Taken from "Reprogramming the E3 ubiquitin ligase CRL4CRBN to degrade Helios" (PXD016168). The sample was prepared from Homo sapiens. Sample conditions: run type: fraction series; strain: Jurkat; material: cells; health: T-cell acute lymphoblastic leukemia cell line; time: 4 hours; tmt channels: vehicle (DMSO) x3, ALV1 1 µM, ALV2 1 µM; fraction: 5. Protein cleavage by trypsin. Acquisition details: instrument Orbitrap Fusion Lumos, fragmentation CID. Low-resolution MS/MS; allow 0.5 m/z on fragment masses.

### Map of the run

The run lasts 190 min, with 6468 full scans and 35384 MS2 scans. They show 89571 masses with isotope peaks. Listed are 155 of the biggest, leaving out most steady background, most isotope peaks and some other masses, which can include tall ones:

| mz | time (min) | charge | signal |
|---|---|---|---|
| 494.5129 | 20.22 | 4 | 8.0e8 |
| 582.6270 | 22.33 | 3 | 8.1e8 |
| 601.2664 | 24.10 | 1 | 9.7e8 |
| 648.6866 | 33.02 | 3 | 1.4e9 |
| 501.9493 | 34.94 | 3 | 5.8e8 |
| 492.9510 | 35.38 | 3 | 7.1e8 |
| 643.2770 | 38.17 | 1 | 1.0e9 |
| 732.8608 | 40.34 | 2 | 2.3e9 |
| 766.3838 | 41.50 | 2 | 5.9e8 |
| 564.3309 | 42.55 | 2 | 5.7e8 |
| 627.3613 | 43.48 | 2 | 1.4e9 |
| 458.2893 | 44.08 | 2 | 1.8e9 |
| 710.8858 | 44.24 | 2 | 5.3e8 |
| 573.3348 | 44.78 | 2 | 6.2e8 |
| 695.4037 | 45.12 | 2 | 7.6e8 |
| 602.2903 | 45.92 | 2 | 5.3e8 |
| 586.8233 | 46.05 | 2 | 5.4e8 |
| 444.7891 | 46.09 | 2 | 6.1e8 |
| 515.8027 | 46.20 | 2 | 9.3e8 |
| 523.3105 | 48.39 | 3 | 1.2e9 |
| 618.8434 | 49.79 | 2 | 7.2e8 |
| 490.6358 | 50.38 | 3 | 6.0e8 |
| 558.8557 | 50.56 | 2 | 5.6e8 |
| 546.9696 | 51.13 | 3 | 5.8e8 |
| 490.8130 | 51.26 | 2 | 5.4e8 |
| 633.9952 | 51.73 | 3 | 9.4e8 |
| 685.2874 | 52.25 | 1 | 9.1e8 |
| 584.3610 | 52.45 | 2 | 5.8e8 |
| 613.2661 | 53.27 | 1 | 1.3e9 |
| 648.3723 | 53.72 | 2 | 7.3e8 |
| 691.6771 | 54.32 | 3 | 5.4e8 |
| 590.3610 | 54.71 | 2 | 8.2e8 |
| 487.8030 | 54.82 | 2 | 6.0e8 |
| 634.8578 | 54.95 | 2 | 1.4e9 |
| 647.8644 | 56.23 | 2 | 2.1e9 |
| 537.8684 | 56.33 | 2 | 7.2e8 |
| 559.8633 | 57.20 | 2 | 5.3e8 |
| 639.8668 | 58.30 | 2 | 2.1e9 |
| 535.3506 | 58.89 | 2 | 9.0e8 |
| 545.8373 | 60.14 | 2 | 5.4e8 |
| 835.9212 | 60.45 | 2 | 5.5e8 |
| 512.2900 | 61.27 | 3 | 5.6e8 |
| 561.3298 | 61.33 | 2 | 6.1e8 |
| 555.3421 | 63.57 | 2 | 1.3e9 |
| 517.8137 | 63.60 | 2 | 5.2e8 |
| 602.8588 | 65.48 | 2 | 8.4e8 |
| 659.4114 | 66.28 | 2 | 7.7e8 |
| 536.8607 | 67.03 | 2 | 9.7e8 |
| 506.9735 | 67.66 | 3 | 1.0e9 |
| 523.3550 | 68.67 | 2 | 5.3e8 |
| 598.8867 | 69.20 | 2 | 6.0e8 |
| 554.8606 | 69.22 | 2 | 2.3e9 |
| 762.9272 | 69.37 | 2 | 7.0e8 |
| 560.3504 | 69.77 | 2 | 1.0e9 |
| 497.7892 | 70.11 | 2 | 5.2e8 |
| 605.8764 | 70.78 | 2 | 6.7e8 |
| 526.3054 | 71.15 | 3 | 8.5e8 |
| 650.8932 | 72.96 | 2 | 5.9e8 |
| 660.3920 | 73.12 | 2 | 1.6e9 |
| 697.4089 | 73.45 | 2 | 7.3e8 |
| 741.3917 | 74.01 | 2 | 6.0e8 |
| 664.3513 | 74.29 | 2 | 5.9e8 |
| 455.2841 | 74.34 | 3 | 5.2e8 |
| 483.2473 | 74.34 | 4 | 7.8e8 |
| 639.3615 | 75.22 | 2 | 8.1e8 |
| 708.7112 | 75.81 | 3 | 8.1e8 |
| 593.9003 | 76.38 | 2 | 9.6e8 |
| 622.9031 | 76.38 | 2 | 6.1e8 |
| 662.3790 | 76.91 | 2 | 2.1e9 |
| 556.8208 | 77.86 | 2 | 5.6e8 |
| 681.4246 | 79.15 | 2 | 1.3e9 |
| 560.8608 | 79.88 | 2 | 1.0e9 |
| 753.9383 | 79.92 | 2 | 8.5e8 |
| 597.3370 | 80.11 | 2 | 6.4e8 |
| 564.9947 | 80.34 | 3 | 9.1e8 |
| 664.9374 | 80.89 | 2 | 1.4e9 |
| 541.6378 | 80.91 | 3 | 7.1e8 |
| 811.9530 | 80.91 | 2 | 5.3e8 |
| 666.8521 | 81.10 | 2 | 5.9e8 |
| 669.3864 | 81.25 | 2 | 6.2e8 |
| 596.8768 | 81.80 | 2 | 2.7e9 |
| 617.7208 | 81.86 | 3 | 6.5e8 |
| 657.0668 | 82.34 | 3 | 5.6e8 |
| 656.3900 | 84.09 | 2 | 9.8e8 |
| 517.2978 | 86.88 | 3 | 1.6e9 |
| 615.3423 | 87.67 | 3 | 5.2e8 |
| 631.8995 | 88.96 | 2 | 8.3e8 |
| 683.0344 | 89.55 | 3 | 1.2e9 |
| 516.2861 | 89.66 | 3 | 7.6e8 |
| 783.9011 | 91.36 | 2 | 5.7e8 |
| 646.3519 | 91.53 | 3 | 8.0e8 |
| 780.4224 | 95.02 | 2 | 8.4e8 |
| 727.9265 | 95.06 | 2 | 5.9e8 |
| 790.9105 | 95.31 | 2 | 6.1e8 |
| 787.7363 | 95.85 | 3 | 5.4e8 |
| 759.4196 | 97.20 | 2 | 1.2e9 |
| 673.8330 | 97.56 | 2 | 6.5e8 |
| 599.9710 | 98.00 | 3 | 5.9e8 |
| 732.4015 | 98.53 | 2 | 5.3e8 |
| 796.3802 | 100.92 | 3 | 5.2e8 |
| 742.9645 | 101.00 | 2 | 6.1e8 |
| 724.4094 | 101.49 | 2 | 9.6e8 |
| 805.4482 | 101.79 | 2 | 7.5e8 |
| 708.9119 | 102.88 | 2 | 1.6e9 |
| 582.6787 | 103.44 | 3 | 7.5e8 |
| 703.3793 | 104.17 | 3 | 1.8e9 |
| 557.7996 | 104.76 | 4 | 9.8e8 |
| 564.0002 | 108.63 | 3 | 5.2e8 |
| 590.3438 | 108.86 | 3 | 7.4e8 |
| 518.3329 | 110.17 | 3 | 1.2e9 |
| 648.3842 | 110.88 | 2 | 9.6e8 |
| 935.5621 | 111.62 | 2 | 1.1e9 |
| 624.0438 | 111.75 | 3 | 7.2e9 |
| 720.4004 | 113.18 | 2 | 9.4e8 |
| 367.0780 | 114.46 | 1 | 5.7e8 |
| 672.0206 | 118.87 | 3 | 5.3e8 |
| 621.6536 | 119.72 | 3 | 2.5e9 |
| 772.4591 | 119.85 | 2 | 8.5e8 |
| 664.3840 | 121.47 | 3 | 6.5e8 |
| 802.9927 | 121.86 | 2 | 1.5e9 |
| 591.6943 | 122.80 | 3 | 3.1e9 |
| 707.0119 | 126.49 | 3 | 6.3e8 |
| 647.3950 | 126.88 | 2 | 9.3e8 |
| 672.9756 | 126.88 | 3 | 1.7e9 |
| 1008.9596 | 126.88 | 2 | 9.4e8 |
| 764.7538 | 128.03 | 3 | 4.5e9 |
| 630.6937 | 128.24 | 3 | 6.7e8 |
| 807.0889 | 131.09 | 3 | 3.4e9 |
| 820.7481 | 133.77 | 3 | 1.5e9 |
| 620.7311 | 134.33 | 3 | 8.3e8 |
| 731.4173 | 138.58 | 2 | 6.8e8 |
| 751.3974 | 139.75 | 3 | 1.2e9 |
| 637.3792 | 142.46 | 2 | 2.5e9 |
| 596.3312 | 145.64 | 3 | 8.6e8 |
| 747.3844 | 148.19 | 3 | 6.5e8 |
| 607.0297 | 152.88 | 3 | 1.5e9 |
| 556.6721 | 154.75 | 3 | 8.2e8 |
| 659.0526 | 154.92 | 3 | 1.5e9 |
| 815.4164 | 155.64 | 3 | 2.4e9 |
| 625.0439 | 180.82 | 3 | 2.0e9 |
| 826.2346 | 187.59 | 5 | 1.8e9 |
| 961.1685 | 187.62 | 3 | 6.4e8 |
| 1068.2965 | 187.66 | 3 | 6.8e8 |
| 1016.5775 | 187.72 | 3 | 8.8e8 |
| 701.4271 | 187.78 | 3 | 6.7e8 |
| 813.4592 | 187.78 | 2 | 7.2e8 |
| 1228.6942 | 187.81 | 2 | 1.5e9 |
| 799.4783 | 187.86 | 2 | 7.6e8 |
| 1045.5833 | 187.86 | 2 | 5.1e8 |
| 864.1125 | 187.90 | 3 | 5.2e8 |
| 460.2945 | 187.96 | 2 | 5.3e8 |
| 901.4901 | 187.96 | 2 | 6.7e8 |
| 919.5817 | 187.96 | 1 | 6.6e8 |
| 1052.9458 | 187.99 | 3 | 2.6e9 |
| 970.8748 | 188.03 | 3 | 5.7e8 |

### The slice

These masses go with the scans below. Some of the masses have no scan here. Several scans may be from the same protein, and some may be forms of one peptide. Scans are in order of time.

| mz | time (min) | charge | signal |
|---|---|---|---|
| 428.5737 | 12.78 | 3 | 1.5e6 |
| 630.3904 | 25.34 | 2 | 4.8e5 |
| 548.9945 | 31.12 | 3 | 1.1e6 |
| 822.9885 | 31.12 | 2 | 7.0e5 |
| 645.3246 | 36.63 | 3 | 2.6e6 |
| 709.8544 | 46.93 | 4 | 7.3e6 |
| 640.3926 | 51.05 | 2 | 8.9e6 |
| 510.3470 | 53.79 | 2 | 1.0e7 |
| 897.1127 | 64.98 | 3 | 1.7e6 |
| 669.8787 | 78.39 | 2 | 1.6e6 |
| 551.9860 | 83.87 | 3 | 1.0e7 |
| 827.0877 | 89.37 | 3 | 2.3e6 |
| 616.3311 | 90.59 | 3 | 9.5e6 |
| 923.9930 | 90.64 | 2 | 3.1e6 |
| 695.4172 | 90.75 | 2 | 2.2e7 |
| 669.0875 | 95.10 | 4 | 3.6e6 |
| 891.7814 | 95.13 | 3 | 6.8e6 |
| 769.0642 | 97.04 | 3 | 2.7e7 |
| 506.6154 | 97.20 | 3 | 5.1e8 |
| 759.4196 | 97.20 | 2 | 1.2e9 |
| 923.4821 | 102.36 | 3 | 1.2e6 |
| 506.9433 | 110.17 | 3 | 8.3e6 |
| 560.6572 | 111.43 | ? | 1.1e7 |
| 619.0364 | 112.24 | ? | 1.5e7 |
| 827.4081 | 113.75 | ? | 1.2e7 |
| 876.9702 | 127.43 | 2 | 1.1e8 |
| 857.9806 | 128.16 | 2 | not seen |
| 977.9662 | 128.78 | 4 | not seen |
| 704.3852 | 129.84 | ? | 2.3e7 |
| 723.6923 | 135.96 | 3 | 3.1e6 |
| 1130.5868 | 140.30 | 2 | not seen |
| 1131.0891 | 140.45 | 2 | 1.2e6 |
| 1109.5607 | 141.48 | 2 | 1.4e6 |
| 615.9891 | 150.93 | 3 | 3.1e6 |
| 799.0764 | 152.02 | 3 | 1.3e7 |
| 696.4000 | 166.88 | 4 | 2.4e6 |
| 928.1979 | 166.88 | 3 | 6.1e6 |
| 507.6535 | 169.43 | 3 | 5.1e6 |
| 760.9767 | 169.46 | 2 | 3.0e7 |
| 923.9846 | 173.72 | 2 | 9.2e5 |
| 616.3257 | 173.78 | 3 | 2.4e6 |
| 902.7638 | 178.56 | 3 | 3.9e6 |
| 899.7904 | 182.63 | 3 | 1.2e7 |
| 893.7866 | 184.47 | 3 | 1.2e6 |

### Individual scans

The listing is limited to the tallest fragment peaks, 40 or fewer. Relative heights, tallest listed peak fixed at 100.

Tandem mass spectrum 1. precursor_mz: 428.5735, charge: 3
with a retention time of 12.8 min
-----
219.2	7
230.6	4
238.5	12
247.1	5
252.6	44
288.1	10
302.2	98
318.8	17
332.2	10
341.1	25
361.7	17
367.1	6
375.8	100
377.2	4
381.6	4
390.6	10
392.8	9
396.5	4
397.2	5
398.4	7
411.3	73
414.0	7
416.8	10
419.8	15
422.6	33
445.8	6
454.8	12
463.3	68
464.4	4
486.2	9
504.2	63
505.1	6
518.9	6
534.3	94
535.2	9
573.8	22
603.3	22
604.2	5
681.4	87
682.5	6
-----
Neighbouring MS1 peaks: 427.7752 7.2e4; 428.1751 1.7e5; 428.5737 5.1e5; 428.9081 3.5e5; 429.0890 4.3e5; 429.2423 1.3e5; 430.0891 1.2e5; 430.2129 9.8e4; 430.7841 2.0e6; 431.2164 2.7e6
Assigned peaks:
463.3,y2
534.3,y3
681.4,y4
390.6,y5++
573.8,y9++
367.1,b4
504.2,b5
252.6,b5++
603.3,b6
302.2,b6++
375.8,b7++
411.3,b8++
454.8,b9++
486.2,b5-H2O
445.8,b9-H2O++
422.6,precursor-H2O+++
464.4,y2 iso1
505.1,b5 iso1
535.2,y3 iso1
604.2,b6 iso1
682.5,y4 iso1
Peptide call: HGATHVFASK(+229.16) (secure)

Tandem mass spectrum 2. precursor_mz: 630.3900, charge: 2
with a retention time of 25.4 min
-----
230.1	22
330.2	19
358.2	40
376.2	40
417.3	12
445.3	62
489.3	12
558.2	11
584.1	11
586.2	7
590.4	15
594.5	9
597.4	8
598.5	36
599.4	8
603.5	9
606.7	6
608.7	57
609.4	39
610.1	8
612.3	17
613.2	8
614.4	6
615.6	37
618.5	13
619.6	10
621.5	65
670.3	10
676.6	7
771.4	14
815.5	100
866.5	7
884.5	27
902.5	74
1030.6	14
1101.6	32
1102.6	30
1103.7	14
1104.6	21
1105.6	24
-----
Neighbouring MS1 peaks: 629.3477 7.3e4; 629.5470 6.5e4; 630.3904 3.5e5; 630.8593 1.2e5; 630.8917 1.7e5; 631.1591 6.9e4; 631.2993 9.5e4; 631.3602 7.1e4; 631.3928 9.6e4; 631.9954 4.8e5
Assigned peaks:
376.2,y1
489.3,y2
590.4,y3
815.5,y5
902.5,y6
358.2,b1
445.3,b2
670.3,b4
771.4,b5
884.5,b6
866.5,b6-H2O
330.2,a1
417.3,a2
621.5,precursor-H2O++
Peptide call: (+229.16)-QSPQTLK(+229.16) (secure)

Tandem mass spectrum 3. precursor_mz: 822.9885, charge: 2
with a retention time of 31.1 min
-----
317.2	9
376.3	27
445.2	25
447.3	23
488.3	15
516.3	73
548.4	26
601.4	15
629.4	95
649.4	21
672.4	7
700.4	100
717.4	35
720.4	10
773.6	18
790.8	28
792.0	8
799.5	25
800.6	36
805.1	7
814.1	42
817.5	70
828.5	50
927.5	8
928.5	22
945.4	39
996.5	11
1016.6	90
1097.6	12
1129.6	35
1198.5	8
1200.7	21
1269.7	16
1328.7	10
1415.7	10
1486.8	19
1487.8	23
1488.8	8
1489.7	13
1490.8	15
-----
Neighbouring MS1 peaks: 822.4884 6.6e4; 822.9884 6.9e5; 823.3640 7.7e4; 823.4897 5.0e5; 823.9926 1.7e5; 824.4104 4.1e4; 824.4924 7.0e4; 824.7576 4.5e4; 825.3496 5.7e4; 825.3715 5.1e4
Assigned peaks:
376.3,y1
447.3,y2
548.4,y3
649.4,y4
720.4,y5
817.5,y6
945.4,y7
1016.6,y8
1129.6,y9
1200.7,y10
1328.7,y11
317.2,b1
445.2,b2
516.3,b3
629.4,b4
700.4,b5
828.5,b6
996.5,b8
1097.6,b9
1269.7,b11
799.5,y6-H2O
927.5,y7-H2O
928.5,y7-NH3
488.3,a3
601.4,a4
672.4,a5
814.1,precursor-H2O++
Peptide call: (+229.16)-SQAIAQPATTAK(+229.16) (secure)

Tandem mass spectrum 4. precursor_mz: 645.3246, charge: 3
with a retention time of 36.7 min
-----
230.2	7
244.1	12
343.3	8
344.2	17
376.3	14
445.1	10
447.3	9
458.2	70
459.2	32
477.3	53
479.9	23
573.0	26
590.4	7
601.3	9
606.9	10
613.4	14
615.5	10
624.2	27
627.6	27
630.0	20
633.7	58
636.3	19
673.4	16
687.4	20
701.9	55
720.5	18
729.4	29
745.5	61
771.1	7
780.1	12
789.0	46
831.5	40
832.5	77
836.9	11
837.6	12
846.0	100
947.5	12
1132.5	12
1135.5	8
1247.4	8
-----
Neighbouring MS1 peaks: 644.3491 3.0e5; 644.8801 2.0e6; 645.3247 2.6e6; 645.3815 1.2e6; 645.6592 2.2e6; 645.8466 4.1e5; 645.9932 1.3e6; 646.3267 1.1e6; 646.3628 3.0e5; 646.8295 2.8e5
Assigned peaks:
376.3,y1
477.3,y2
590.4,y3
687.4,y4
344.2,y4++
573.0,y7++
630.0,y8++
701.9,y10++
745.5,y11++
789.0,y12++
846.0,y13++
244.1,b2
445.1,b4
1132.5,b10
1247.4,b11
624.2,b11++
729.4,b13++
230.2,y2-H2O++
836.9,y13-H2O++
615.5,b11-H2O++
720.5,b13-H2O++
771.1,b14-H2O++
479.9,b9-H2O++ or y6++
780.1,b14++ or y12-H2O++
Peptide call: DQNSSGSNWRDPITK(+229.16) (secure)

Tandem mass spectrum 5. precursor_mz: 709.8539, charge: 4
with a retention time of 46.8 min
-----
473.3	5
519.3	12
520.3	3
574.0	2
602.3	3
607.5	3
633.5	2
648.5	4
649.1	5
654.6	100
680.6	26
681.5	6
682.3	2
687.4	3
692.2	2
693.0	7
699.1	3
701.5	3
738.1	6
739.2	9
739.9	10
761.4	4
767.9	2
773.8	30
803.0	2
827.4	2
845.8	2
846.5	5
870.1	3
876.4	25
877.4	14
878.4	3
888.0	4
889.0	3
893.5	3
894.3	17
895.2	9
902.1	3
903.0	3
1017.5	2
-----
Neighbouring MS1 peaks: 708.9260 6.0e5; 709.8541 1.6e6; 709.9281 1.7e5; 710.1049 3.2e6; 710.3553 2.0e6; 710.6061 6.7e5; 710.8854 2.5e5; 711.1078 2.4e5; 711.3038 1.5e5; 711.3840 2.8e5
Assigned peaks:
473.3,y2
633.5,y3
1017.5,y6
680.6,y9++
738.1,y10++
654.6,y14+++
519.3,b3
761.4,b5
876.4,b6
739.2,b11++
773.8,b12-H2O++ or y17+++
520.3,b3 iso1
877.4,b6 iso1
Peptide call: (+229.16)-SSDLEDNRSEDSVRPWTC(+57.02)PK(+229.16) (secure)

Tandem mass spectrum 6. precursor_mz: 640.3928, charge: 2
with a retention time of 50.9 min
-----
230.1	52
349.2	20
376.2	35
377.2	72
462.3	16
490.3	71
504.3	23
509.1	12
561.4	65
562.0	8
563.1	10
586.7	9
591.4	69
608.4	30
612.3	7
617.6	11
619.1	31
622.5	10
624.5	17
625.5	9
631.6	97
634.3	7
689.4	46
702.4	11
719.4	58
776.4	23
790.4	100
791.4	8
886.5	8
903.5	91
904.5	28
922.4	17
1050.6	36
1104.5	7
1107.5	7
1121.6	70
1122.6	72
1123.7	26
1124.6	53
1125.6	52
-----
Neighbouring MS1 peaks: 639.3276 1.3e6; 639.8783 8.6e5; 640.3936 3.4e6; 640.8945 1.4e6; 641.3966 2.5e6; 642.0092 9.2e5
Assigned peaks:
376.2,y1
504.3,y2
591.4,y3
719.4,y4
790.4,y5
903.5,y6
377.2,b1
490.3,b2
561.4,b3
689.4,b4
776.4,b5
904.5,b6
702.4,y4-NH3
349.2,a1
462.3,a2
631.6,precursor-H2O++
791.4,y5 iso1
Peptide call: (+229.16)-FLAQSQK(+229.16) (secure)

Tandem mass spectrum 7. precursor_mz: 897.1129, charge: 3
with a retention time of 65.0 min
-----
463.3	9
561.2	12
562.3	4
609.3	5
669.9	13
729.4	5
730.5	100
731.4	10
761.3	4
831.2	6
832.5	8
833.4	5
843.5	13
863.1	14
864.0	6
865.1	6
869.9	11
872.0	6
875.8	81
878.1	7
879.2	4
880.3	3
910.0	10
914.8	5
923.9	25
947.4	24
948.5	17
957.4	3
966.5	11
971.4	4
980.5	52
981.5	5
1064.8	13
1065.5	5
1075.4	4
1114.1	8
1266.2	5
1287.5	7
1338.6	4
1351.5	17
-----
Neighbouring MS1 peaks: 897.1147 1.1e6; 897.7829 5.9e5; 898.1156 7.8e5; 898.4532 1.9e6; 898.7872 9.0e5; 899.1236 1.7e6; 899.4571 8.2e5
Assigned peaks:
463.3,y2
730.5,y5
843.5,y6
1338.6,y10
669.9,y10++
872.0,y13++
1065.5,y17++
561.2,b3
761.3,b5
832.5,b6
947.4,b7
1075.4,b8
1351.5,b10
923.9,b14++
863.1,y13-H2O++
914.8,b14-H2O++
971.4,b15-H2O++
980.5,y7 or b15++
731.4,y5 iso1
833.4,b6 iso1
948.5,b7 iso1
Peptide call: (+229.16)-SEDSIADQM(+15.99)EPTC(+57.02)HLPAVSK(+229.16) (secure)

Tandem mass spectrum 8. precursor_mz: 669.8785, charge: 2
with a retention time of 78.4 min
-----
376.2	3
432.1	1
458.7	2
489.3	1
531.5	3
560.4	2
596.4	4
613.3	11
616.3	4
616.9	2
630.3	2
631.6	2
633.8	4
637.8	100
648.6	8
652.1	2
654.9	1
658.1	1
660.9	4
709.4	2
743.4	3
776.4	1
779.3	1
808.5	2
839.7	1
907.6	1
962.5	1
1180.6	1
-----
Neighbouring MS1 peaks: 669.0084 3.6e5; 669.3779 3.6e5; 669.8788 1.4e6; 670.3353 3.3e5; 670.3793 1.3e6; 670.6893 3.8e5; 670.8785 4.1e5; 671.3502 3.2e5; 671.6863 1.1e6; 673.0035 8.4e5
Assigned peaks:
376.2,y1
489.3,y2
560.4,y3
660.9,precursor-H2O++
Peptide call: (+229.16)-M(+15.99)SWEALK(+229.16) (probable)

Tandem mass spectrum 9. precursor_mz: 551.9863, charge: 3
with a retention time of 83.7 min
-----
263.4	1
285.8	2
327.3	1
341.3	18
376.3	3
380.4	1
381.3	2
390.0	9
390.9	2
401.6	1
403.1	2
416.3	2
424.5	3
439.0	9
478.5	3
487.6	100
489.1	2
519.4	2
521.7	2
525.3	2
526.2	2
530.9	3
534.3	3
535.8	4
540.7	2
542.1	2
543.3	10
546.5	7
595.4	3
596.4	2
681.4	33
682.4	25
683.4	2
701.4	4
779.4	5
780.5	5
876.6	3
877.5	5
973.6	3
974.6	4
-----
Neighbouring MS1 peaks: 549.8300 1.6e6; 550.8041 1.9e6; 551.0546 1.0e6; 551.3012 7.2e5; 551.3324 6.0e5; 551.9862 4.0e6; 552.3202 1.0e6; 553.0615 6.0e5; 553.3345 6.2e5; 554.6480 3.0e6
Assigned peaks:
595.4,y5
779.4,y7
876.6,y8
439.0,y8++
973.6,y9
487.6,y9++
416.3,b1
681.4,b3
341.3,b3++
543.3,y10-NH3++
390.0,b4++ or y7++
Peptide call: (+229.16)-WHQPPPSPLPLR (secure)

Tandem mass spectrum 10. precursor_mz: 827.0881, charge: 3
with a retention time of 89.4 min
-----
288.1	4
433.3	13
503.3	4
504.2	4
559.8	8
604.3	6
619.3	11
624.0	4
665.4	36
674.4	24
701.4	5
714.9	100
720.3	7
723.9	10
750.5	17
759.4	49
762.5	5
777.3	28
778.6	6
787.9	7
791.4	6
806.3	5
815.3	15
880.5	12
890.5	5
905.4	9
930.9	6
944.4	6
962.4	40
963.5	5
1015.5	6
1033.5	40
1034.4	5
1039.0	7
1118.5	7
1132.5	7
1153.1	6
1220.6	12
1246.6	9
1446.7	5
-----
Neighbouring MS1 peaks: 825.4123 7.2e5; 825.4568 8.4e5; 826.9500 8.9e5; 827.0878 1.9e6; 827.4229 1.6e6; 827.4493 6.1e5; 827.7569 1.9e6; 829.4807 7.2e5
Assigned peaks:
288.1,y2
619.3,y5
720.3,y6
777.3,y7
905.4,y8
962.4,y9
1033.5,y10
1132.5,y11
604.3,b4
762.5,b6
890.5,b7
503.3,b8++
1118.5,b9
559.8,b9++
1246.6,b10
674.4,b11++
1446.7,b12
723.9,b12++
759.4,b13++
787.9,b14++
880.5,b16++
930.9,b17++
1153.1,b21++
944.4,y9-H2O
1015.5,y10-H2O
665.4,b11-H2O++
714.9,b12-H2O++
750.5,b13-H2O++
963.5,y9 iso1
1034.4,y10 iso1
Peptide call: (+229.16)-SSSLSAQDLQTVAGQGTDTDLR (secure)

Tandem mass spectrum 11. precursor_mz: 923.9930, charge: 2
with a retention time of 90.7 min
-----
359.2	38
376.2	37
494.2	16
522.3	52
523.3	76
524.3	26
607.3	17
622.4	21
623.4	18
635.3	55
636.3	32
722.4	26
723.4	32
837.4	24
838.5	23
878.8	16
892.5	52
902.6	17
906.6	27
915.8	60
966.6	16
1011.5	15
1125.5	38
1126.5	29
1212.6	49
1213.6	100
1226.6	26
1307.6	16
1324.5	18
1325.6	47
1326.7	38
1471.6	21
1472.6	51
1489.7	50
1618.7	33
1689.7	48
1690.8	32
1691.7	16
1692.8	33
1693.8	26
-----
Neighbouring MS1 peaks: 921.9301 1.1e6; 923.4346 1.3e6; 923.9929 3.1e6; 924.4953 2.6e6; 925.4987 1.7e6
Assigned peaks:
376.2,y1
523.3,y2
622.4,y3
723.4,y4
837.4,y5
1125.5,y7
1212.6,y8
1325.6,y9
359.2,b1
522.3,b2
635.3,b3
722.4,b4
1324.5,b9
1471.6,b10
494.2,a2
607.3,a3
1307.6,b9-NH3 or y9-H2O
915.8,precursor-NH3++
524.3,y2 iso1
1126.5,y7 iso1
1326.7,y9 iso1
Peptide call: (+229.16)-EYISC(+57.02)QNTVFK(+229.16) (secure)

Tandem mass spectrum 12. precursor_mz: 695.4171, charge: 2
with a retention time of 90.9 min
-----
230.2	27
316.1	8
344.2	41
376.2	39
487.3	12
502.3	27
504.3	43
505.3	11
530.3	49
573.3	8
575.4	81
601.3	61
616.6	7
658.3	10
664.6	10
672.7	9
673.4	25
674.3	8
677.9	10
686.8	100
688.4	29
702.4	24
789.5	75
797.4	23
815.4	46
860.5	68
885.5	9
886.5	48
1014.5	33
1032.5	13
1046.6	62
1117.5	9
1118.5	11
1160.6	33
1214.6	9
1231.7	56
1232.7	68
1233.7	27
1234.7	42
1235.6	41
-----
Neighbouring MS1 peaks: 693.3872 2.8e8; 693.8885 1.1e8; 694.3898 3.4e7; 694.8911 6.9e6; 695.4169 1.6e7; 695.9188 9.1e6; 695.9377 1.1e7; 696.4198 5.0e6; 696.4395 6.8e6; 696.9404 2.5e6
Assigned peaks:
376.2,y1
504.3,y2
575.4,y3
688.4,y4
789.5,y5
860.5,y6
1046.6,y7
344.2,b1
530.3,b2
601.3,b3
702.4,b4
815.4,b5
886.5,b6
1014.5,b7
487.3,y2-NH3
797.4,b5-H2O
316.1,a1
502.3,a2
573.3,a3
686.8,precursor-H2O++
505.3,y2 iso1
Peptide call: (+229.16)-NWATLAQK(+229.16) (secure)

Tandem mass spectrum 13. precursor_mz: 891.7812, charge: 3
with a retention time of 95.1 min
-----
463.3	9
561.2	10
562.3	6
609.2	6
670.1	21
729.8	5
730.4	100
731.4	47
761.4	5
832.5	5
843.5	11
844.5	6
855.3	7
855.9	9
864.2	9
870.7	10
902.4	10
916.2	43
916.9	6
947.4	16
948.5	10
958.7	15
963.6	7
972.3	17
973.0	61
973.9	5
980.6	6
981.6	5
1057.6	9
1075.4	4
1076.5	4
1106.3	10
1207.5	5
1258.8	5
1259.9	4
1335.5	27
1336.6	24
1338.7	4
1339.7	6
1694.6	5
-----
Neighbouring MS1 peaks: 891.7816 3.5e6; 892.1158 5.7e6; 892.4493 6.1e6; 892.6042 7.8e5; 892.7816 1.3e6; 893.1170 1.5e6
Compared with scan 7, the neutral mass is about 16.00 Da lighter. Recurring here: that scan's b6, b7, b8, y2, y5, y6, y10 and y10++. Shifted by that mass, divided by the ion's charge: that scan's b10 to 1335.5, b14++ to 916.2, y13++ to 864.2.
Assigned peaks:
463.3,y2
730.4,y5
843.5,y6
980.6,y7
1338.7,y10
670.1,y10++
864.2,y13++
561.2,b3
761.4,b5
832.5,b6
947.4,b7
1075.4,b8
1335.5,b10
916.2,b14++
972.3,b15++
1106.3,b18++
731.4,y5 iso1
844.5,y6 iso1
948.5,b7 iso1
981.6,y7 iso1
1336.6,b10 iso1
Peptide call: (+229.16)-SEDSIADQMEPTC(+57.02)HLPAVSK(+229.16) (secure)

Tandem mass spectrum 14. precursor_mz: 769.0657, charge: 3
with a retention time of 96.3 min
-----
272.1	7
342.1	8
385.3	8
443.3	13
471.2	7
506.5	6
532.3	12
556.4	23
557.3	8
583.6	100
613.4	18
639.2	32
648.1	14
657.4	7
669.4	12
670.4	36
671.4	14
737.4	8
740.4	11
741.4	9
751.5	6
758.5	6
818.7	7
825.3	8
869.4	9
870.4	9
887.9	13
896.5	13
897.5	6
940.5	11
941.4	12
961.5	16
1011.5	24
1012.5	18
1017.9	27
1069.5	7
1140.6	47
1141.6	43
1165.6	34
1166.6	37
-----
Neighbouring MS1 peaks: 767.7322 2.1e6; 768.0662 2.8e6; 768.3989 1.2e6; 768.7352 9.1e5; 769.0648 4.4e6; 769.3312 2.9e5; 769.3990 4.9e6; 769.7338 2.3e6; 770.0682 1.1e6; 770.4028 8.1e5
Assigned peaks:
272.1,y2
385.3,y3
532.3,y4
669.4,y5
740.4,y6
869.4,y7
940.5,y8
1165.6,y11
583.6,y11++
443.3,b3
556.4,b4
613.4,b5
670.4,b6
896.5,b8
1140.6,b10
887.9,b17++
1017.9,b19++
648.1,y12++ or b12++
1011.5,y9 or b9
557.3,b4 iso1
671.4,b6 iso1
897.5,b8 iso1
1141.6,b10 iso1
Peptide call: (+229.16)-AAALGGPEDEPGAAEAHFLPR (secure)

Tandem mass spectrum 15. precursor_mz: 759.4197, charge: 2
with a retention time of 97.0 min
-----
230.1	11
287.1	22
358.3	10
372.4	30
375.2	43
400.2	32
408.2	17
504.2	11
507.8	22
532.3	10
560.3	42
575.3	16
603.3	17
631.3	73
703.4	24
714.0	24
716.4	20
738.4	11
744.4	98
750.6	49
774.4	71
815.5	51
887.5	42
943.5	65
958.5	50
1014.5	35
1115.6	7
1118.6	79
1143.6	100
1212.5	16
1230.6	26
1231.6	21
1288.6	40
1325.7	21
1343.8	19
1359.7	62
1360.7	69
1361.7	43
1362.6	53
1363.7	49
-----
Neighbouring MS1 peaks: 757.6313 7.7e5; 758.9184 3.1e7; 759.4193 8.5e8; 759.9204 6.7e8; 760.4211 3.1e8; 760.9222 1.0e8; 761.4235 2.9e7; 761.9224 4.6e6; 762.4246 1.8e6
Assigned peaks:
375.2,y3
504.2,y4
575.3,y5
703.4,y6
774.4,y7
887.5,y8
958.5,y9
1118.6,y10
287.1,b1
400.2,b2
560.3,b3
631.3,b4
744.4,b5
815.5,b6
943.5,b7
1014.5,b8
1143.6,b9
1230.6,b10
1343.8,b11
1212.5,b10-H2O
1325.7,b11-H2O
532.3,a3
603.3,a4
716.4,a5
1115.6,a9
750.6,precursor-H2O++
Peptide call: (+229.16)-GLC(+57.02)AIAQAESLR (secure)

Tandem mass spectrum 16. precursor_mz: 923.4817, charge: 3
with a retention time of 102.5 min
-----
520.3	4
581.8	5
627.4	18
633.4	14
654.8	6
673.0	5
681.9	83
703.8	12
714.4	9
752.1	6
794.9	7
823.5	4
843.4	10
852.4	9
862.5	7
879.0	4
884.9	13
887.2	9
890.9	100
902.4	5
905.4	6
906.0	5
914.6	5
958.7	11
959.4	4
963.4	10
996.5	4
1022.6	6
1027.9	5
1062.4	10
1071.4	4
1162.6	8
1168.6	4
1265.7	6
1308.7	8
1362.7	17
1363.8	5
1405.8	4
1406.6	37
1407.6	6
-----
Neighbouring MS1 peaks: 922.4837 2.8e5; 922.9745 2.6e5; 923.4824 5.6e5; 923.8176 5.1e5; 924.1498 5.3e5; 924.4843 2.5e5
Assigned peaks:
627.4,y4
714.4,y5
843.4,y6
958.7,y7
1168.6,y9
1265.7,y10
633.4,y10++
1362.7,y11
681.9,y11++
794.9,y13++
1406.6,b11
703.8,b11++
906.0,b15++
963.4,b16++
1027.9,b17++
673.0,y11-H2O++
996.5,b8-NH3
1162.6,b9-H2O
1308.7,b11-H3PO4
654.8,b11-H3PO4++
1405.8,b12-H3PO4
752.1,b13-H3PO4++
914.6,b16-H3PO4++
1022.6,b18-H3PO4++
1062.4,b18-H2O++
890.9,precursor-H3PO4+++
1363.8,y11 iso1
1407.6,b11 iso1
Peptide call: (+229.16)-RLSSVSGPS(+79.97)PEPPPLDESPGPK(+229.16) (uncertain); (+229.16)-RLS(+79.97)SVSGPSPEPPPLDESPGPK(+229.16) (outside chance); (+229.16)-RLSS(+79.97)VSGPSPEPPPLDESPGPK(+229.16) (outside chance); (+229.16)-RLSSVS(+79.97)GPSPEPPPLDESPGPK(+229.16) (outside chance)
The site of the modification is ambiguous.

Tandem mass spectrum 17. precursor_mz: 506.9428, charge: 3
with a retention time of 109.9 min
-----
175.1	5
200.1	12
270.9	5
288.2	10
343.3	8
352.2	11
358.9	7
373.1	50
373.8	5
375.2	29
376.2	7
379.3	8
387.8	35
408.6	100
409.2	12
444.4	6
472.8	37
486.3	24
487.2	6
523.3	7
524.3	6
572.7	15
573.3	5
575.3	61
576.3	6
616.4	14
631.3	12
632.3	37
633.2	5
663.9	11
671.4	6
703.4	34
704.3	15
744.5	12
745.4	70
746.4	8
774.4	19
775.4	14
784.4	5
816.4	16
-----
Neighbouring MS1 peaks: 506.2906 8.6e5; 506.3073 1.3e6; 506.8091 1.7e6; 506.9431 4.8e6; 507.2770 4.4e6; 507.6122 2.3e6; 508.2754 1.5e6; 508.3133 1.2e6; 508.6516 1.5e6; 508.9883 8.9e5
Assigned peaks: none made
Peptide call: no reliable match

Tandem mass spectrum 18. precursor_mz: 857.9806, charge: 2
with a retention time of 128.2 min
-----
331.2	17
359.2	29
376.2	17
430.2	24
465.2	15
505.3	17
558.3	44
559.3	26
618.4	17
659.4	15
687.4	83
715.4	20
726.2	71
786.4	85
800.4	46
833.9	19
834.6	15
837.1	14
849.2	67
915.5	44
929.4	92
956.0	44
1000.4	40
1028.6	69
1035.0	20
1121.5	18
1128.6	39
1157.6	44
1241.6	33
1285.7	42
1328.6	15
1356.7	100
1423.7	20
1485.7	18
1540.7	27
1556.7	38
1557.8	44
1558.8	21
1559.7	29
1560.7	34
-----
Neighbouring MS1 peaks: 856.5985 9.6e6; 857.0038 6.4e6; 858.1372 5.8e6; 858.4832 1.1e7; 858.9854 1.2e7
Assigned peaks:
715.4,y6
786.4,y7
915.5,y8
1028.6,y9
1157.6,y10
1285.7,y11
1356.7,y12
359.2,b1
430.2,b2
558.3,b3
687.4,b4
800.4,b5
929.4,b6
1000.4,b7
1128.6,b8
1241.6,b9
1328.6,b10
1540.7,b12
1423.7,b11-H2O
331.2,a1
659.4,a4
849.2,precursor-H2O++
Peptide call: (+229.16)-EAQELEAQLSLVR (secure)

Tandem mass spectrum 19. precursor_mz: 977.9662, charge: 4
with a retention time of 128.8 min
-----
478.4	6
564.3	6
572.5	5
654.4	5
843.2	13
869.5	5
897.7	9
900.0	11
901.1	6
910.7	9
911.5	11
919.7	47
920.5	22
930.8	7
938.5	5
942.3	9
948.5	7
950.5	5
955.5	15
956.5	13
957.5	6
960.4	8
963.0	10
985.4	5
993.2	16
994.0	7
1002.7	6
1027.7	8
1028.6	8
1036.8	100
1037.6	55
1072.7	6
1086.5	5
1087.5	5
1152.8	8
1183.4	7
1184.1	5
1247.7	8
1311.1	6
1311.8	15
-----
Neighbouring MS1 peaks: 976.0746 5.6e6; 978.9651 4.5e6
Assigned peaks:
564.3,y4
985.4,y8
1086.5,y9
919.7,y16++
963.0,y17++
572.5,b8++
843.2,b12++
900.0,b13++
993.2,b14++
1036.8,b15++
1183.4,b18++
1027.7,b15-H2O++
910.7,y16-H2O++ or y16-NH3++
Peptide call: (+229.16)-RPYTGNPQYTYNNWSPPVQSNETSNGYFLER (probable)

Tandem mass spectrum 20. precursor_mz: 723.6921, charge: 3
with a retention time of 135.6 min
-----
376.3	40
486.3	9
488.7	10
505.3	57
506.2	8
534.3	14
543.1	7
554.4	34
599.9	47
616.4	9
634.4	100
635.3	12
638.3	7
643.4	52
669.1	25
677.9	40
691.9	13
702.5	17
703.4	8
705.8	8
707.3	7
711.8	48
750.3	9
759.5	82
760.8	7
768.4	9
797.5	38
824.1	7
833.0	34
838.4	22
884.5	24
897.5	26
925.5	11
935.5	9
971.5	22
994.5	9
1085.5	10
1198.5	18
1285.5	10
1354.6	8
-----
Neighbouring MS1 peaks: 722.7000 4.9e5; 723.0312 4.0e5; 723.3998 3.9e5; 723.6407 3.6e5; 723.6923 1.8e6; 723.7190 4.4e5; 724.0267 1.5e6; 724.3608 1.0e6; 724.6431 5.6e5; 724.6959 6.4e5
Assigned peaks:
376.3,y1
505.3,y2
634.4,y3
797.5,y4
884.5,y5
971.5,y6
486.3,y6++
638.3,b3
838.4,b5
925.5,b6
1085.5,b7
1198.5,b8
599.9,b8++
1285.5,b9
643.4,b9++
768.4,b11++
833.0,b12++
897.5,b13++
616.4,y3-H2O
707.3,b4-H2O
1354.6,b10-H2O
677.9,b10-H2O++
759.5,b11-H2O++
824.1,b12-H2O++
506.2,y2 iso1
635.3,y3 iso1
Peptide call: (+229.16)-TFC(+57.02)SLSC(+57.02)LSSYEEK(+229.16) (secure)

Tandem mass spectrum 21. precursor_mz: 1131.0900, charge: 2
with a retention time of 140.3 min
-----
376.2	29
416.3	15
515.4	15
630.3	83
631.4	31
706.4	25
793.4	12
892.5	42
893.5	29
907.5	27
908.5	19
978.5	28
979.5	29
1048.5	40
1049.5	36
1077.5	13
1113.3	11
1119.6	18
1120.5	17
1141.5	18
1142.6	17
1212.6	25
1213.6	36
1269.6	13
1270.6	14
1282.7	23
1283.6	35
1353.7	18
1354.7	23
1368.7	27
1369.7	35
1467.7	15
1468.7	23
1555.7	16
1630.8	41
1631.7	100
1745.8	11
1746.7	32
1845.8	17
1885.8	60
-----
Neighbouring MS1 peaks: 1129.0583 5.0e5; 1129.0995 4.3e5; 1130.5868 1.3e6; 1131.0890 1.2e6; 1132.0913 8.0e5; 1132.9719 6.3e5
Assigned peaks:
376.2,y1
706.4,y4
892.5,y5
1048.5,y7
1119.6,y8
1282.7,y9
1353.7,y10
1467.7,y11
1630.8,y12
1745.8,y13
416.3,b2
515.4,b3
630.3,b4
793.4,b5
907.5,b6
978.5,b7
1141.5,b8
1212.6,b9
1269.6,b10
1368.7,b11
631.4,b4 iso1
893.5,y5 iso1
908.5,b6 iso1
Peptide call: (+229.16)-SVVDYNAYAGVWSQDK(+229.16) selected as M+1 (probable); (+229.16)-SVVDYN(+0.98)AYAGVWSQDK(+229.16) (outside chance)
The extra dalton could be deamidation or an isotope peak.

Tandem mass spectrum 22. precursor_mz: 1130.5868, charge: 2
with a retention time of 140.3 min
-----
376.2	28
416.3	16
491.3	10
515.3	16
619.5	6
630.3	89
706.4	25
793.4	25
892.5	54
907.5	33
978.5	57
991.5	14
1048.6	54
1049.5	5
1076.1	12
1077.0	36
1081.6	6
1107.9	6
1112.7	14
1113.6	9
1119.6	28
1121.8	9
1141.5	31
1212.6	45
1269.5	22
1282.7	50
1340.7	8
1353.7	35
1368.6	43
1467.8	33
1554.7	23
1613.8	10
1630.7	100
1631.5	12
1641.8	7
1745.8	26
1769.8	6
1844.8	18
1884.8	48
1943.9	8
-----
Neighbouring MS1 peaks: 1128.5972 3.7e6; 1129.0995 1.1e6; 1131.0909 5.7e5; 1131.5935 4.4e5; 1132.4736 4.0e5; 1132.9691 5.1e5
Assigned peaks:
376.2,y1
491.3,y2
619.5,y3
706.4,y4
892.5,y5
991.5,y6
1048.6,y7
1119.6,y8
1282.7,y9
1353.7,y10
1467.8,y11
1630.7,y12
1745.8,y13
1844.8,y14
1943.9,y15
416.3,b2
515.3,b3
630.3,b4
793.4,b5
907.5,b6
978.5,b7
1141.5,b8
1212.6,b9
1269.5,b10
1368.6,b11
1554.7,b12
1641.8,b13
1769.8,b14
1884.8,b15
1340.7,a11
1613.8,y12-NH3 or a13
1121.8,precursor-H2O++
1049.5,y7 iso1
1631.5,y12 iso1
Peptide call: (+229.16)-SVVDYNAYAGVWSQDK(+229.16) (secure)

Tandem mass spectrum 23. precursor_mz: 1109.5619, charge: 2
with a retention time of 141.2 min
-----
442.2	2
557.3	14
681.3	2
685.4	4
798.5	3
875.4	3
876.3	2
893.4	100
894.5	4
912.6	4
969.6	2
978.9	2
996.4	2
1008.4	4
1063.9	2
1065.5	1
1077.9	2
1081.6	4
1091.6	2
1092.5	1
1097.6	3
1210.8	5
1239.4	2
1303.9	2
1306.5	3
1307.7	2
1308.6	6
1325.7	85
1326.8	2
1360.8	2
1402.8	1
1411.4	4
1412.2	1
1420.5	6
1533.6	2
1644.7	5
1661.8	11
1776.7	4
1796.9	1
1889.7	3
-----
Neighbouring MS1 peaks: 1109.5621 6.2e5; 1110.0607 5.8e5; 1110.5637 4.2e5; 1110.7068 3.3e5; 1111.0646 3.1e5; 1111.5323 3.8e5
Assigned peaks:
893.4,y7
1008.4,y8
1306.5,y11
1420.5,y12
1533.6,y13
1661.8,y14
1776.7,y15
442.2,b2
557.3,b3
685.4,b4
798.5,b5
912.6,b6
969.6,b7
1097.6,b8
1210.8,b9
1325.7,b10
1796.9,b14
875.4,y7-H2O
1644.7,y14-NH3
1308.6,b10-NH3
1326.8,b10 iso1
Peptide call: (+229.16)-VIDQLNGQLDPSTWC(+57.02)SR (secure)

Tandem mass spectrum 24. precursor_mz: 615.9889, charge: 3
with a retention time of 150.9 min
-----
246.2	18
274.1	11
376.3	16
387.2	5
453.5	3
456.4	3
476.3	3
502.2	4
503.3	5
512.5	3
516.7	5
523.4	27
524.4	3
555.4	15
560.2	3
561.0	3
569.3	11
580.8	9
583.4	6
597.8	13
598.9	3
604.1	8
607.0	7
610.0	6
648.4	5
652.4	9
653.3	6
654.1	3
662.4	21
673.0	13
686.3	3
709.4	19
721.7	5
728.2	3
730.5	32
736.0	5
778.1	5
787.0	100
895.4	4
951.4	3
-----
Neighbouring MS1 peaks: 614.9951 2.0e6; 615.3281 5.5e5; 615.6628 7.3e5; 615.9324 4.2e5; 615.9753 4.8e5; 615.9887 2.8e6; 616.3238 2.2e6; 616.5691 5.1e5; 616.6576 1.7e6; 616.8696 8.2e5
Assigned peaks:
376.3,y1
523.4,y2
652.4,y3
709.4,y4
895.4,y5
512.5,y6++
580.8,y7++
673.0,y9++
730.5,y10++
787.0,y11++
274.1,b2
387.2,b3
502.2,b4
686.3,b6
951.4,b8
476.3,b8++
569.3,b9++
597.8,b10++
662.4,b11++
736.0,b12++
503.3,y6-H2O++
246.2,a2
524.4,y2 iso1
Peptide call: C(+57.02)ILDLAHQWGEFK(+229.16) (secure)

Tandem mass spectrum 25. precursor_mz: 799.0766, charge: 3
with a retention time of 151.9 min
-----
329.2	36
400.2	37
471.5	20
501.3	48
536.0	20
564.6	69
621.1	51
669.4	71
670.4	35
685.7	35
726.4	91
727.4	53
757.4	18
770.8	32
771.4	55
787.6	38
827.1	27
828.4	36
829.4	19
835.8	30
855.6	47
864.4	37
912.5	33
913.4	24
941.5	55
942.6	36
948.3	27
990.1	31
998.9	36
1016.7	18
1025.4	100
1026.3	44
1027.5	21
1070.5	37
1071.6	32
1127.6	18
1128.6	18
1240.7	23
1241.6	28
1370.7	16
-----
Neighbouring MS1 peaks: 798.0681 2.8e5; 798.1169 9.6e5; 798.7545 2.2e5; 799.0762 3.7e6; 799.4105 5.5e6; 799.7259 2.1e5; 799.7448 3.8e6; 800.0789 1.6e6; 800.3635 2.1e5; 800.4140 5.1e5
Assigned peaks:
329.2,y3
400.2,y4
501.3,y5
669.4,y7
726.4,y8
855.6,y9
912.5,y10
757.4,b5
828.4,b6
941.5,b7
471.5,b7++
1070.5,b8
536.0,b8++
1127.6,b9
1240.7,b10
685.7,b11++
770.8,b13++
835.8,b14++
948.3,b17++
998.9,b18++
670.4,y7 iso1
727.4,y8 iso1
829.4,b6 iso1
913.4,y10 iso1
942.6,b7 iso1
1071.6,b8 iso1
Peptide call: (+229.16)-GPELMAIEGLENGEGPATAGPR (secure)

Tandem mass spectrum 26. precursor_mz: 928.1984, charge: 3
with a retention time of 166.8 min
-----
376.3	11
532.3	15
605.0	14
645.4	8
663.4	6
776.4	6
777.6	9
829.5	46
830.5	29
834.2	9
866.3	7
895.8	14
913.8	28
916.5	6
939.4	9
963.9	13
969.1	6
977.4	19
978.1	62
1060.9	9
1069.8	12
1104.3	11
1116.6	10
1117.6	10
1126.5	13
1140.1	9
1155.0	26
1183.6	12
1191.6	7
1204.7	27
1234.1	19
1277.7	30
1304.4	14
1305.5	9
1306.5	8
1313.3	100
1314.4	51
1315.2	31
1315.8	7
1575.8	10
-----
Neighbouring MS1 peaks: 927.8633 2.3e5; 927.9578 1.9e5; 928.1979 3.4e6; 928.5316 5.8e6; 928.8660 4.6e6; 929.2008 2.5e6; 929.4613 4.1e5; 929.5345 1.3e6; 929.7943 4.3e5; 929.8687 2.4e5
Assigned peaks:
376.3,y1
532.3,y3
829.5,y6
1116.6,y9
866.3,y14++
1060.9,y17++
1104.3,y18++
1140.1,y19++
1183.6,y20++
1234.1,y21++
663.4,b5
776.4,b6
939.4,b7
605.0,b9++
777.6,b12++
834.2,b13++
977.4,b16++
1069.8,b18++
1126.5,b19++
1155.0,b20++
1191.6,b9-NH3
1277.7,a10
830.5,y6 iso1
Peptide call: (+229.16)-STSASLYIRPTFIGTEPSLGVK(+229.16) (secure)

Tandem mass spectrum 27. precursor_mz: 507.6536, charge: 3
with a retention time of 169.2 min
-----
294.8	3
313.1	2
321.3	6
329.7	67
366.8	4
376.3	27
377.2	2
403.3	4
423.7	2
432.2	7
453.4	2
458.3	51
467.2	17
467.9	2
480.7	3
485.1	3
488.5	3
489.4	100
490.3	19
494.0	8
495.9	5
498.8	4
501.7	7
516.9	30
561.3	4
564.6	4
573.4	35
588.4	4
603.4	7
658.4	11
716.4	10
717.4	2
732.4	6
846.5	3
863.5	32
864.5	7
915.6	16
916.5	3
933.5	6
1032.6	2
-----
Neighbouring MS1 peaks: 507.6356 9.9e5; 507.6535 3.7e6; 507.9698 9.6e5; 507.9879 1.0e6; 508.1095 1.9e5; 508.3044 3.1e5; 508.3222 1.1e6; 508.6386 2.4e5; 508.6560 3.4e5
Assigned peaks:
376.3,y1
489.4,y2
588.4,y3
294.8,y3++
377.2,b1
603.4,b3
732.4,b4
366.8,b4++
846.5,b5
933.5,b6
467.2,b6++
1032.6,b7
658.4,y4-NH3
915.6,b6-H2O
458.3,b6-H2O++
Peptide call: (+229.16)-FLLENSVLK(+229.16) (secure)

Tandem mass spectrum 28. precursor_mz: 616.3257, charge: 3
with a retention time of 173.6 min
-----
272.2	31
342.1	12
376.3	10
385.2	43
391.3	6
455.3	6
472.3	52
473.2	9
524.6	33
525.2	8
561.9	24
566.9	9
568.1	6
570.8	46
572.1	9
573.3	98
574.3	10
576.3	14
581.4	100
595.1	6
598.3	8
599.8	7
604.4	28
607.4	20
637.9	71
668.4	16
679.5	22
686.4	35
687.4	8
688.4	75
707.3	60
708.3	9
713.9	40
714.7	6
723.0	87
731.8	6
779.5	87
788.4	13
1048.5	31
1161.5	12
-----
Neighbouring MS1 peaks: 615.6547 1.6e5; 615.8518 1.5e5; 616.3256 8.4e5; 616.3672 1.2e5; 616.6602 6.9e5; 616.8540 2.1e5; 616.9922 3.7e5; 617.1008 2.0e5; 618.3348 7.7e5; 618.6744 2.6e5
Assigned peaks:
272.2,y2
385.2,y3
472.3,y4
573.3,y5
686.4,y6
570.8,y10++
576.3,b3
707.3,b4
1048.5,b7
524.6,b7++
1161.5,b8
581.4,b8++
637.9,b9++
688.4,b10++
731.8,b11++
788.4,b12++
455.3,y4-NH3
668.4,y6-H2O
391.3,y7-H2O++
561.9,y10-H2O++
679.5,b10-H2O++
723.0,b11-H2O++
779.5,b12-H2O++
473.2,y4 iso1
574.3,y5 iso1
687.4,y6 iso1
708.3,b4 iso1
Peptide call: (+229.16)-QSMMPDELLTSLPR (secure)

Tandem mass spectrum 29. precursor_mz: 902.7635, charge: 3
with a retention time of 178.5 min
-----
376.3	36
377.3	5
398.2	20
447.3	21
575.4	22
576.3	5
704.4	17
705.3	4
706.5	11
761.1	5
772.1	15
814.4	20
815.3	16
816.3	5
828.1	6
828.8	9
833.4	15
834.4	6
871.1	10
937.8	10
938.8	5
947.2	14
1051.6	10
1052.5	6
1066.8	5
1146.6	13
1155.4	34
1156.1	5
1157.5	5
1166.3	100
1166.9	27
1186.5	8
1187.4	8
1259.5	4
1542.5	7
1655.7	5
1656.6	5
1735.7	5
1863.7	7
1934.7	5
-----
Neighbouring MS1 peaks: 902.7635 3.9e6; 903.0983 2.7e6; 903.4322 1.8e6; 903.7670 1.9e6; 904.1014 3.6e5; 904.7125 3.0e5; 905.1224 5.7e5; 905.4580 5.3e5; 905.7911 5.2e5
Assigned peaks:
376.3,y1
447.3,y2
575.4,y3
704.4,y4
833.4,y5
1051.6,y7
761.1,y12++
947.2,y15++
1155.4,y19++
398.2,b4
814.4,b8
1186.5,b11
706.5,b14++
1542.5,b15
772.1,b15++
1655.7,b16
828.8,b16++
1066.8,b20++
1166.3,b22++
937.8,b18++ or y15-H2O++
377.3,y1 iso1
576.3,y3 iso1
705.3,y4 iso1
834.4,y5 iso1
1052.5,y7 iso1
1656.6,b16 iso1
Peptide call: SPNVPGDFPDC(+57.02)PAGMLFAEEQAK(+229.16) (probable)

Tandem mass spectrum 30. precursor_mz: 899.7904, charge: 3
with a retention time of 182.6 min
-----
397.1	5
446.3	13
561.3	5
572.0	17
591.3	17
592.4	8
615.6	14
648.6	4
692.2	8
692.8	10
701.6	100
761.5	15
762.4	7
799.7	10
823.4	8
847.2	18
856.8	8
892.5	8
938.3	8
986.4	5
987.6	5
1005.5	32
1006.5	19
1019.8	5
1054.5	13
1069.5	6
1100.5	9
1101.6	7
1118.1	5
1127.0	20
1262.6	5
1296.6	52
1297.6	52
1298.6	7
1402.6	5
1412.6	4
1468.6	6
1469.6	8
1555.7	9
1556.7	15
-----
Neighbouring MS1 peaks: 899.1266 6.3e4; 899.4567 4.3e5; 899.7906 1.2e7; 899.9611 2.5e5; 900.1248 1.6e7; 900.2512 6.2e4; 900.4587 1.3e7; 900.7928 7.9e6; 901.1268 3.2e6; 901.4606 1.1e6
Assigned peaks:
446.3,y4
561.3,y5
823.4,y7
986.4,y8
1100.5,y9
1296.6,y11
1468.6,y13
1555.7,y14
1054.5,y19++
591.3,b3
761.5,b5
892.5,b6
1005.5,b7
572.0,b8++
615.6,b9++
701.6,b11++
799.7,b13++
856.8,b14++
938.3,b15++
1019.8,b16++
1069.5,b17++
1127.0,b18++
987.6,b7-H2O
692.2,b11-H2O++
847.2,y15++ or b14-H2O++
592.4,b3 iso1
762.4,b5 iso1
1006.5,b7 iso1
1101.6,y9 iso1
1297.6,y11 iso1
Peptide call: (+229.16)-FVDGLMIHSGDPVNYYVDTAVR (secure)

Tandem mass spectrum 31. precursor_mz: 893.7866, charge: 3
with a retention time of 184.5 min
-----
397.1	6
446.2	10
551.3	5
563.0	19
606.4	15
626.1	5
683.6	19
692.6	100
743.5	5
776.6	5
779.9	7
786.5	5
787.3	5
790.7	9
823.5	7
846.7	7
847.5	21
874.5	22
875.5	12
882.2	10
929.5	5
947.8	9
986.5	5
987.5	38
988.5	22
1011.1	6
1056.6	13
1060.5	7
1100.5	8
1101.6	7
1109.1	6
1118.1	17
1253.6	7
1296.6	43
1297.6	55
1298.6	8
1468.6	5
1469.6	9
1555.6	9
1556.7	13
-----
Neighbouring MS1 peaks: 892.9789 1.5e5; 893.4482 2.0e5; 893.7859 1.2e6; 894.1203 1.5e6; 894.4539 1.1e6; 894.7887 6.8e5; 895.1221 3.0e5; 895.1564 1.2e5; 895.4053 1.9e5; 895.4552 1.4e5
Assigned peaks:
446.2,y4
823.5,y7
986.5,y8
1100.5,y9
1296.6,y11
1468.6,y13
1555.6,y14
846.7,y15++
743.5,b5
874.5,b6
987.5,b7
563.0,b8++
606.4,b9++
692.6,b11++
790.7,b13++
847.5,b14++
683.6,b11-H2O++
875.5,b6 iso1
988.5,b7 iso1
1101.6,y9 iso1
Peptide call: (+229.16)-FVD(-18.01)GLMIHSGDPVNYYVDTAVR (outside chance)

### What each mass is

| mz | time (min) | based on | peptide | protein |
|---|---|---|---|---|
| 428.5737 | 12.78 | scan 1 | HGATHVFASK(+229.16) | SMARCA5 (or a close relative) |
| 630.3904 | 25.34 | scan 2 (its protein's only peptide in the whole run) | (+229.16)-QSPQTLK(+229.16) | VRK3 (rests on one peptide) |
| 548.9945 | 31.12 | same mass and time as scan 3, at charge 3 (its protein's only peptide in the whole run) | (+229.16)-SQAIAQPATTAK(+229.16) | ALKBH3 (rests on one peptide) |
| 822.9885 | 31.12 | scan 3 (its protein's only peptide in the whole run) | (+229.16)-SQAIAQPATTAK(+229.16) | ALKBH3 (rests on one peptide) |
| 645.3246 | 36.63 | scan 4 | DQNSSGSNWRDPITK(+229.16) | CWC22 |
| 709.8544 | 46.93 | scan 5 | (+229.16)-SSDLEDNRSEDSVRPWTC(+57.02)PK(+229.16) | SIPA1L1 (or a close relative) |
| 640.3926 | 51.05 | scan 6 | (+229.16)-FLAQSQK(+229.16) | VIRMA |
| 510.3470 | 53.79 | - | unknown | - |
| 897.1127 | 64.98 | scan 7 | (+229.16)-SEDSIADQM(+15.99)EPTC(+57.02)HLPAVSK(+229.16) | SIPA1L1 |
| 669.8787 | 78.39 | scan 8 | (+229.16)-M(+15.99)SWEALK(+229.16) | CWC22 |
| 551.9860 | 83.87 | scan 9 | (+229.16)-WHQPPPSPLPLR | MSL1 |
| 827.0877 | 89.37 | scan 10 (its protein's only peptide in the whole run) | (+229.16)-SSSLSAQDLQTVAGQGTDTDLR | FANCC (rests on one peptide) |
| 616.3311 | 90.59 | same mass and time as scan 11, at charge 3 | (+229.16)-EYISC(+57.02)QNTVFK(+229.16) | CASP8AP2 |
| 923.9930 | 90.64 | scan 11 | (+229.16)-EYISC(+57.02)QNTVFK(+229.16) | CASP8AP2 |
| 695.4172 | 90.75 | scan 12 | (+229.16)-NWATLAQK(+229.16) | NFKB1 |
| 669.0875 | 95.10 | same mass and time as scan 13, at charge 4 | (+229.16)-SEDSIADQMEPTC(+57.02)HLPAVSK(+229.16) | SIPA1L1 |
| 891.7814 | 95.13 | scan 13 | (+229.16)-SEDSIADQMEPTC(+57.02)HLPAVSK(+229.16) | SIPA1L1 |
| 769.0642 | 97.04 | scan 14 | (+229.16)-AAALGGPEDEPGAAEAHFLPR | MSL1 |
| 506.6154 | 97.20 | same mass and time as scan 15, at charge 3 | (+229.16)-GLC(+57.02)AIAQAESLR | RPS3 |
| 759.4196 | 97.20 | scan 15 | (+229.16)-GLC(+57.02)AIAQAESLR | RPS3 |
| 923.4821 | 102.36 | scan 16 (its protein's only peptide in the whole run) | (+229.16)-RLSSVSGPS(+79.97)PEPPPLDESPGPK(+229.16) (site uncertain) | CASKIN2 (rests on one peptide) |
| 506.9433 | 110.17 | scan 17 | unknown | - |
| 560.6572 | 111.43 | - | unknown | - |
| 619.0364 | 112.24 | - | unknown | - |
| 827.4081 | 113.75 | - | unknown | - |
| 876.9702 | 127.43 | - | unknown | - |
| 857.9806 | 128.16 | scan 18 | (+229.16)-EAQELEAQLSLVR | PLEKHM2 |
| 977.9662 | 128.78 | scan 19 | (+229.16)-RPYTGNPQYTYNNWSPPVQSNETSNGYFLER | USP9X |
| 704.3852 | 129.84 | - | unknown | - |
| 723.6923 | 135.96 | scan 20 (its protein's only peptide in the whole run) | (+229.16)-TFC(+57.02)SLSC(+57.02)LSSYEEK(+229.16) | ZMYM1 (rests on one peptide) |
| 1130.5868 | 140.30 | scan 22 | (+229.16)-SVVDYNAYAGVWSQDK(+229.16) | YTHDF3 |
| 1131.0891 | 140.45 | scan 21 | (+229.16)-SVVDYNAYAGVWSQDK(+229.16) selected as M+1 | YTHDF3 |
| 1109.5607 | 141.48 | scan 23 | (+229.16)-VIDQLNGQLDPSTWC(+57.02)SR | PLEKHM2 |
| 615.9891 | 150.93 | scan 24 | C(+57.02)ILDLAHQWGEFK(+229.16) | BCAT1 |
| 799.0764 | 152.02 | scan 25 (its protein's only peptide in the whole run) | (+229.16)-GPELMAIEGLENGEGPATAGPR | CASKIN2 (rests on one peptide) |
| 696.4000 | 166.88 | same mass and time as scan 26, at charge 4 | (+229.16)-STSASLYIRPTFIGTEPSLGVK(+229.16) | BCAT1 |
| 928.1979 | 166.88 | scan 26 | (+229.16)-STSASLYIRPTFIGTEPSLGVK(+229.16) | BCAT1 |
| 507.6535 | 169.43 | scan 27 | (+229.16)-FLLENSVLK(+229.16) | RABGGTA |
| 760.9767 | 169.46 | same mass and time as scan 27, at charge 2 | (+229.16)-FLLENSVLK(+229.16) | RABGGTA |
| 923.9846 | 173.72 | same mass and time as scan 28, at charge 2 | (+229.16)-QSMMPDELLTSLPR | CASP8AP2 |
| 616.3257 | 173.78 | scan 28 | (+229.16)-QSMMPDELLTSLPR | CASP8AP2 |
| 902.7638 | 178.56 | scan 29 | SPNVPGDFPDC(+57.02)PAGMLFAEEQAK(+229.16) | POP1 |
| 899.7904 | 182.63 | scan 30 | (+229.16)-FVDGLMIHSGDPVNYYVDTAVR | RPS3 |
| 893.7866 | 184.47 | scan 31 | (+229.16)-FVD(-18.01)GLMIHSGDPVNYYVDTAVR (only a guess) | RPS3, if the peptide is right |

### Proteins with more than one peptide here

- Scans 4 and 8: 2 peptides of Pre-mRNA-splicing factor CWC22 homolog (CWC22, Q9HCG8). These scans cover residues 157-163 and 769-783 of its 908 residues.
- Scans 5, 7 and 13: 2 peptides of Isoform 2 of Signal-induced proliferation-associated 1-like protein 1 (SIPA1L1, O43166-2). These scans cover residues 310-329 and 1207-1226 of its 1783 residues. 1 of the peptides could also come from a close relative.
- Scans 9 and 14: 2 peptides of Male-specific lethal 1 homolog (MSL1, Q68DK7). These scans cover residues 28-48 and 436-447 of its 614 residues.
- Scans 11 and 28: 2 peptides of CASP8-associated protein 2 (CASP8AP2, Q9UKL3). These scans cover residues 1558-1571 and 1583-1593 of its 1982 residues.
- Scans 15 and 30: 2 peptides of Small ribosomal subunit protein uS3 (RPS3, P23396). These scans cover residues 95-106 and 152-173 of its 243 residues. Scan 31 may belong here too.
- Scans 16 and 25: 2 peptides of Caskin-2 (CASKIN2, Q8WXE0). These scans cover residues 642-663 and 875-896 of its 1202 residues.
- Scans 18 and 23: 2 peptides of Pleckstrin homology domain-containing family M member 2 (PLEKHM2, Q8IWE5). These scans cover residues 413-429 and 523-535 of its 1019 residues.
- Scans 24 and 26: 2 peptides of Branched-chain-amino-acid aminotransferase, cytosolic (BCAT1, P54687). These scans cover residues 155-176 and 293-305 of its 386 residues.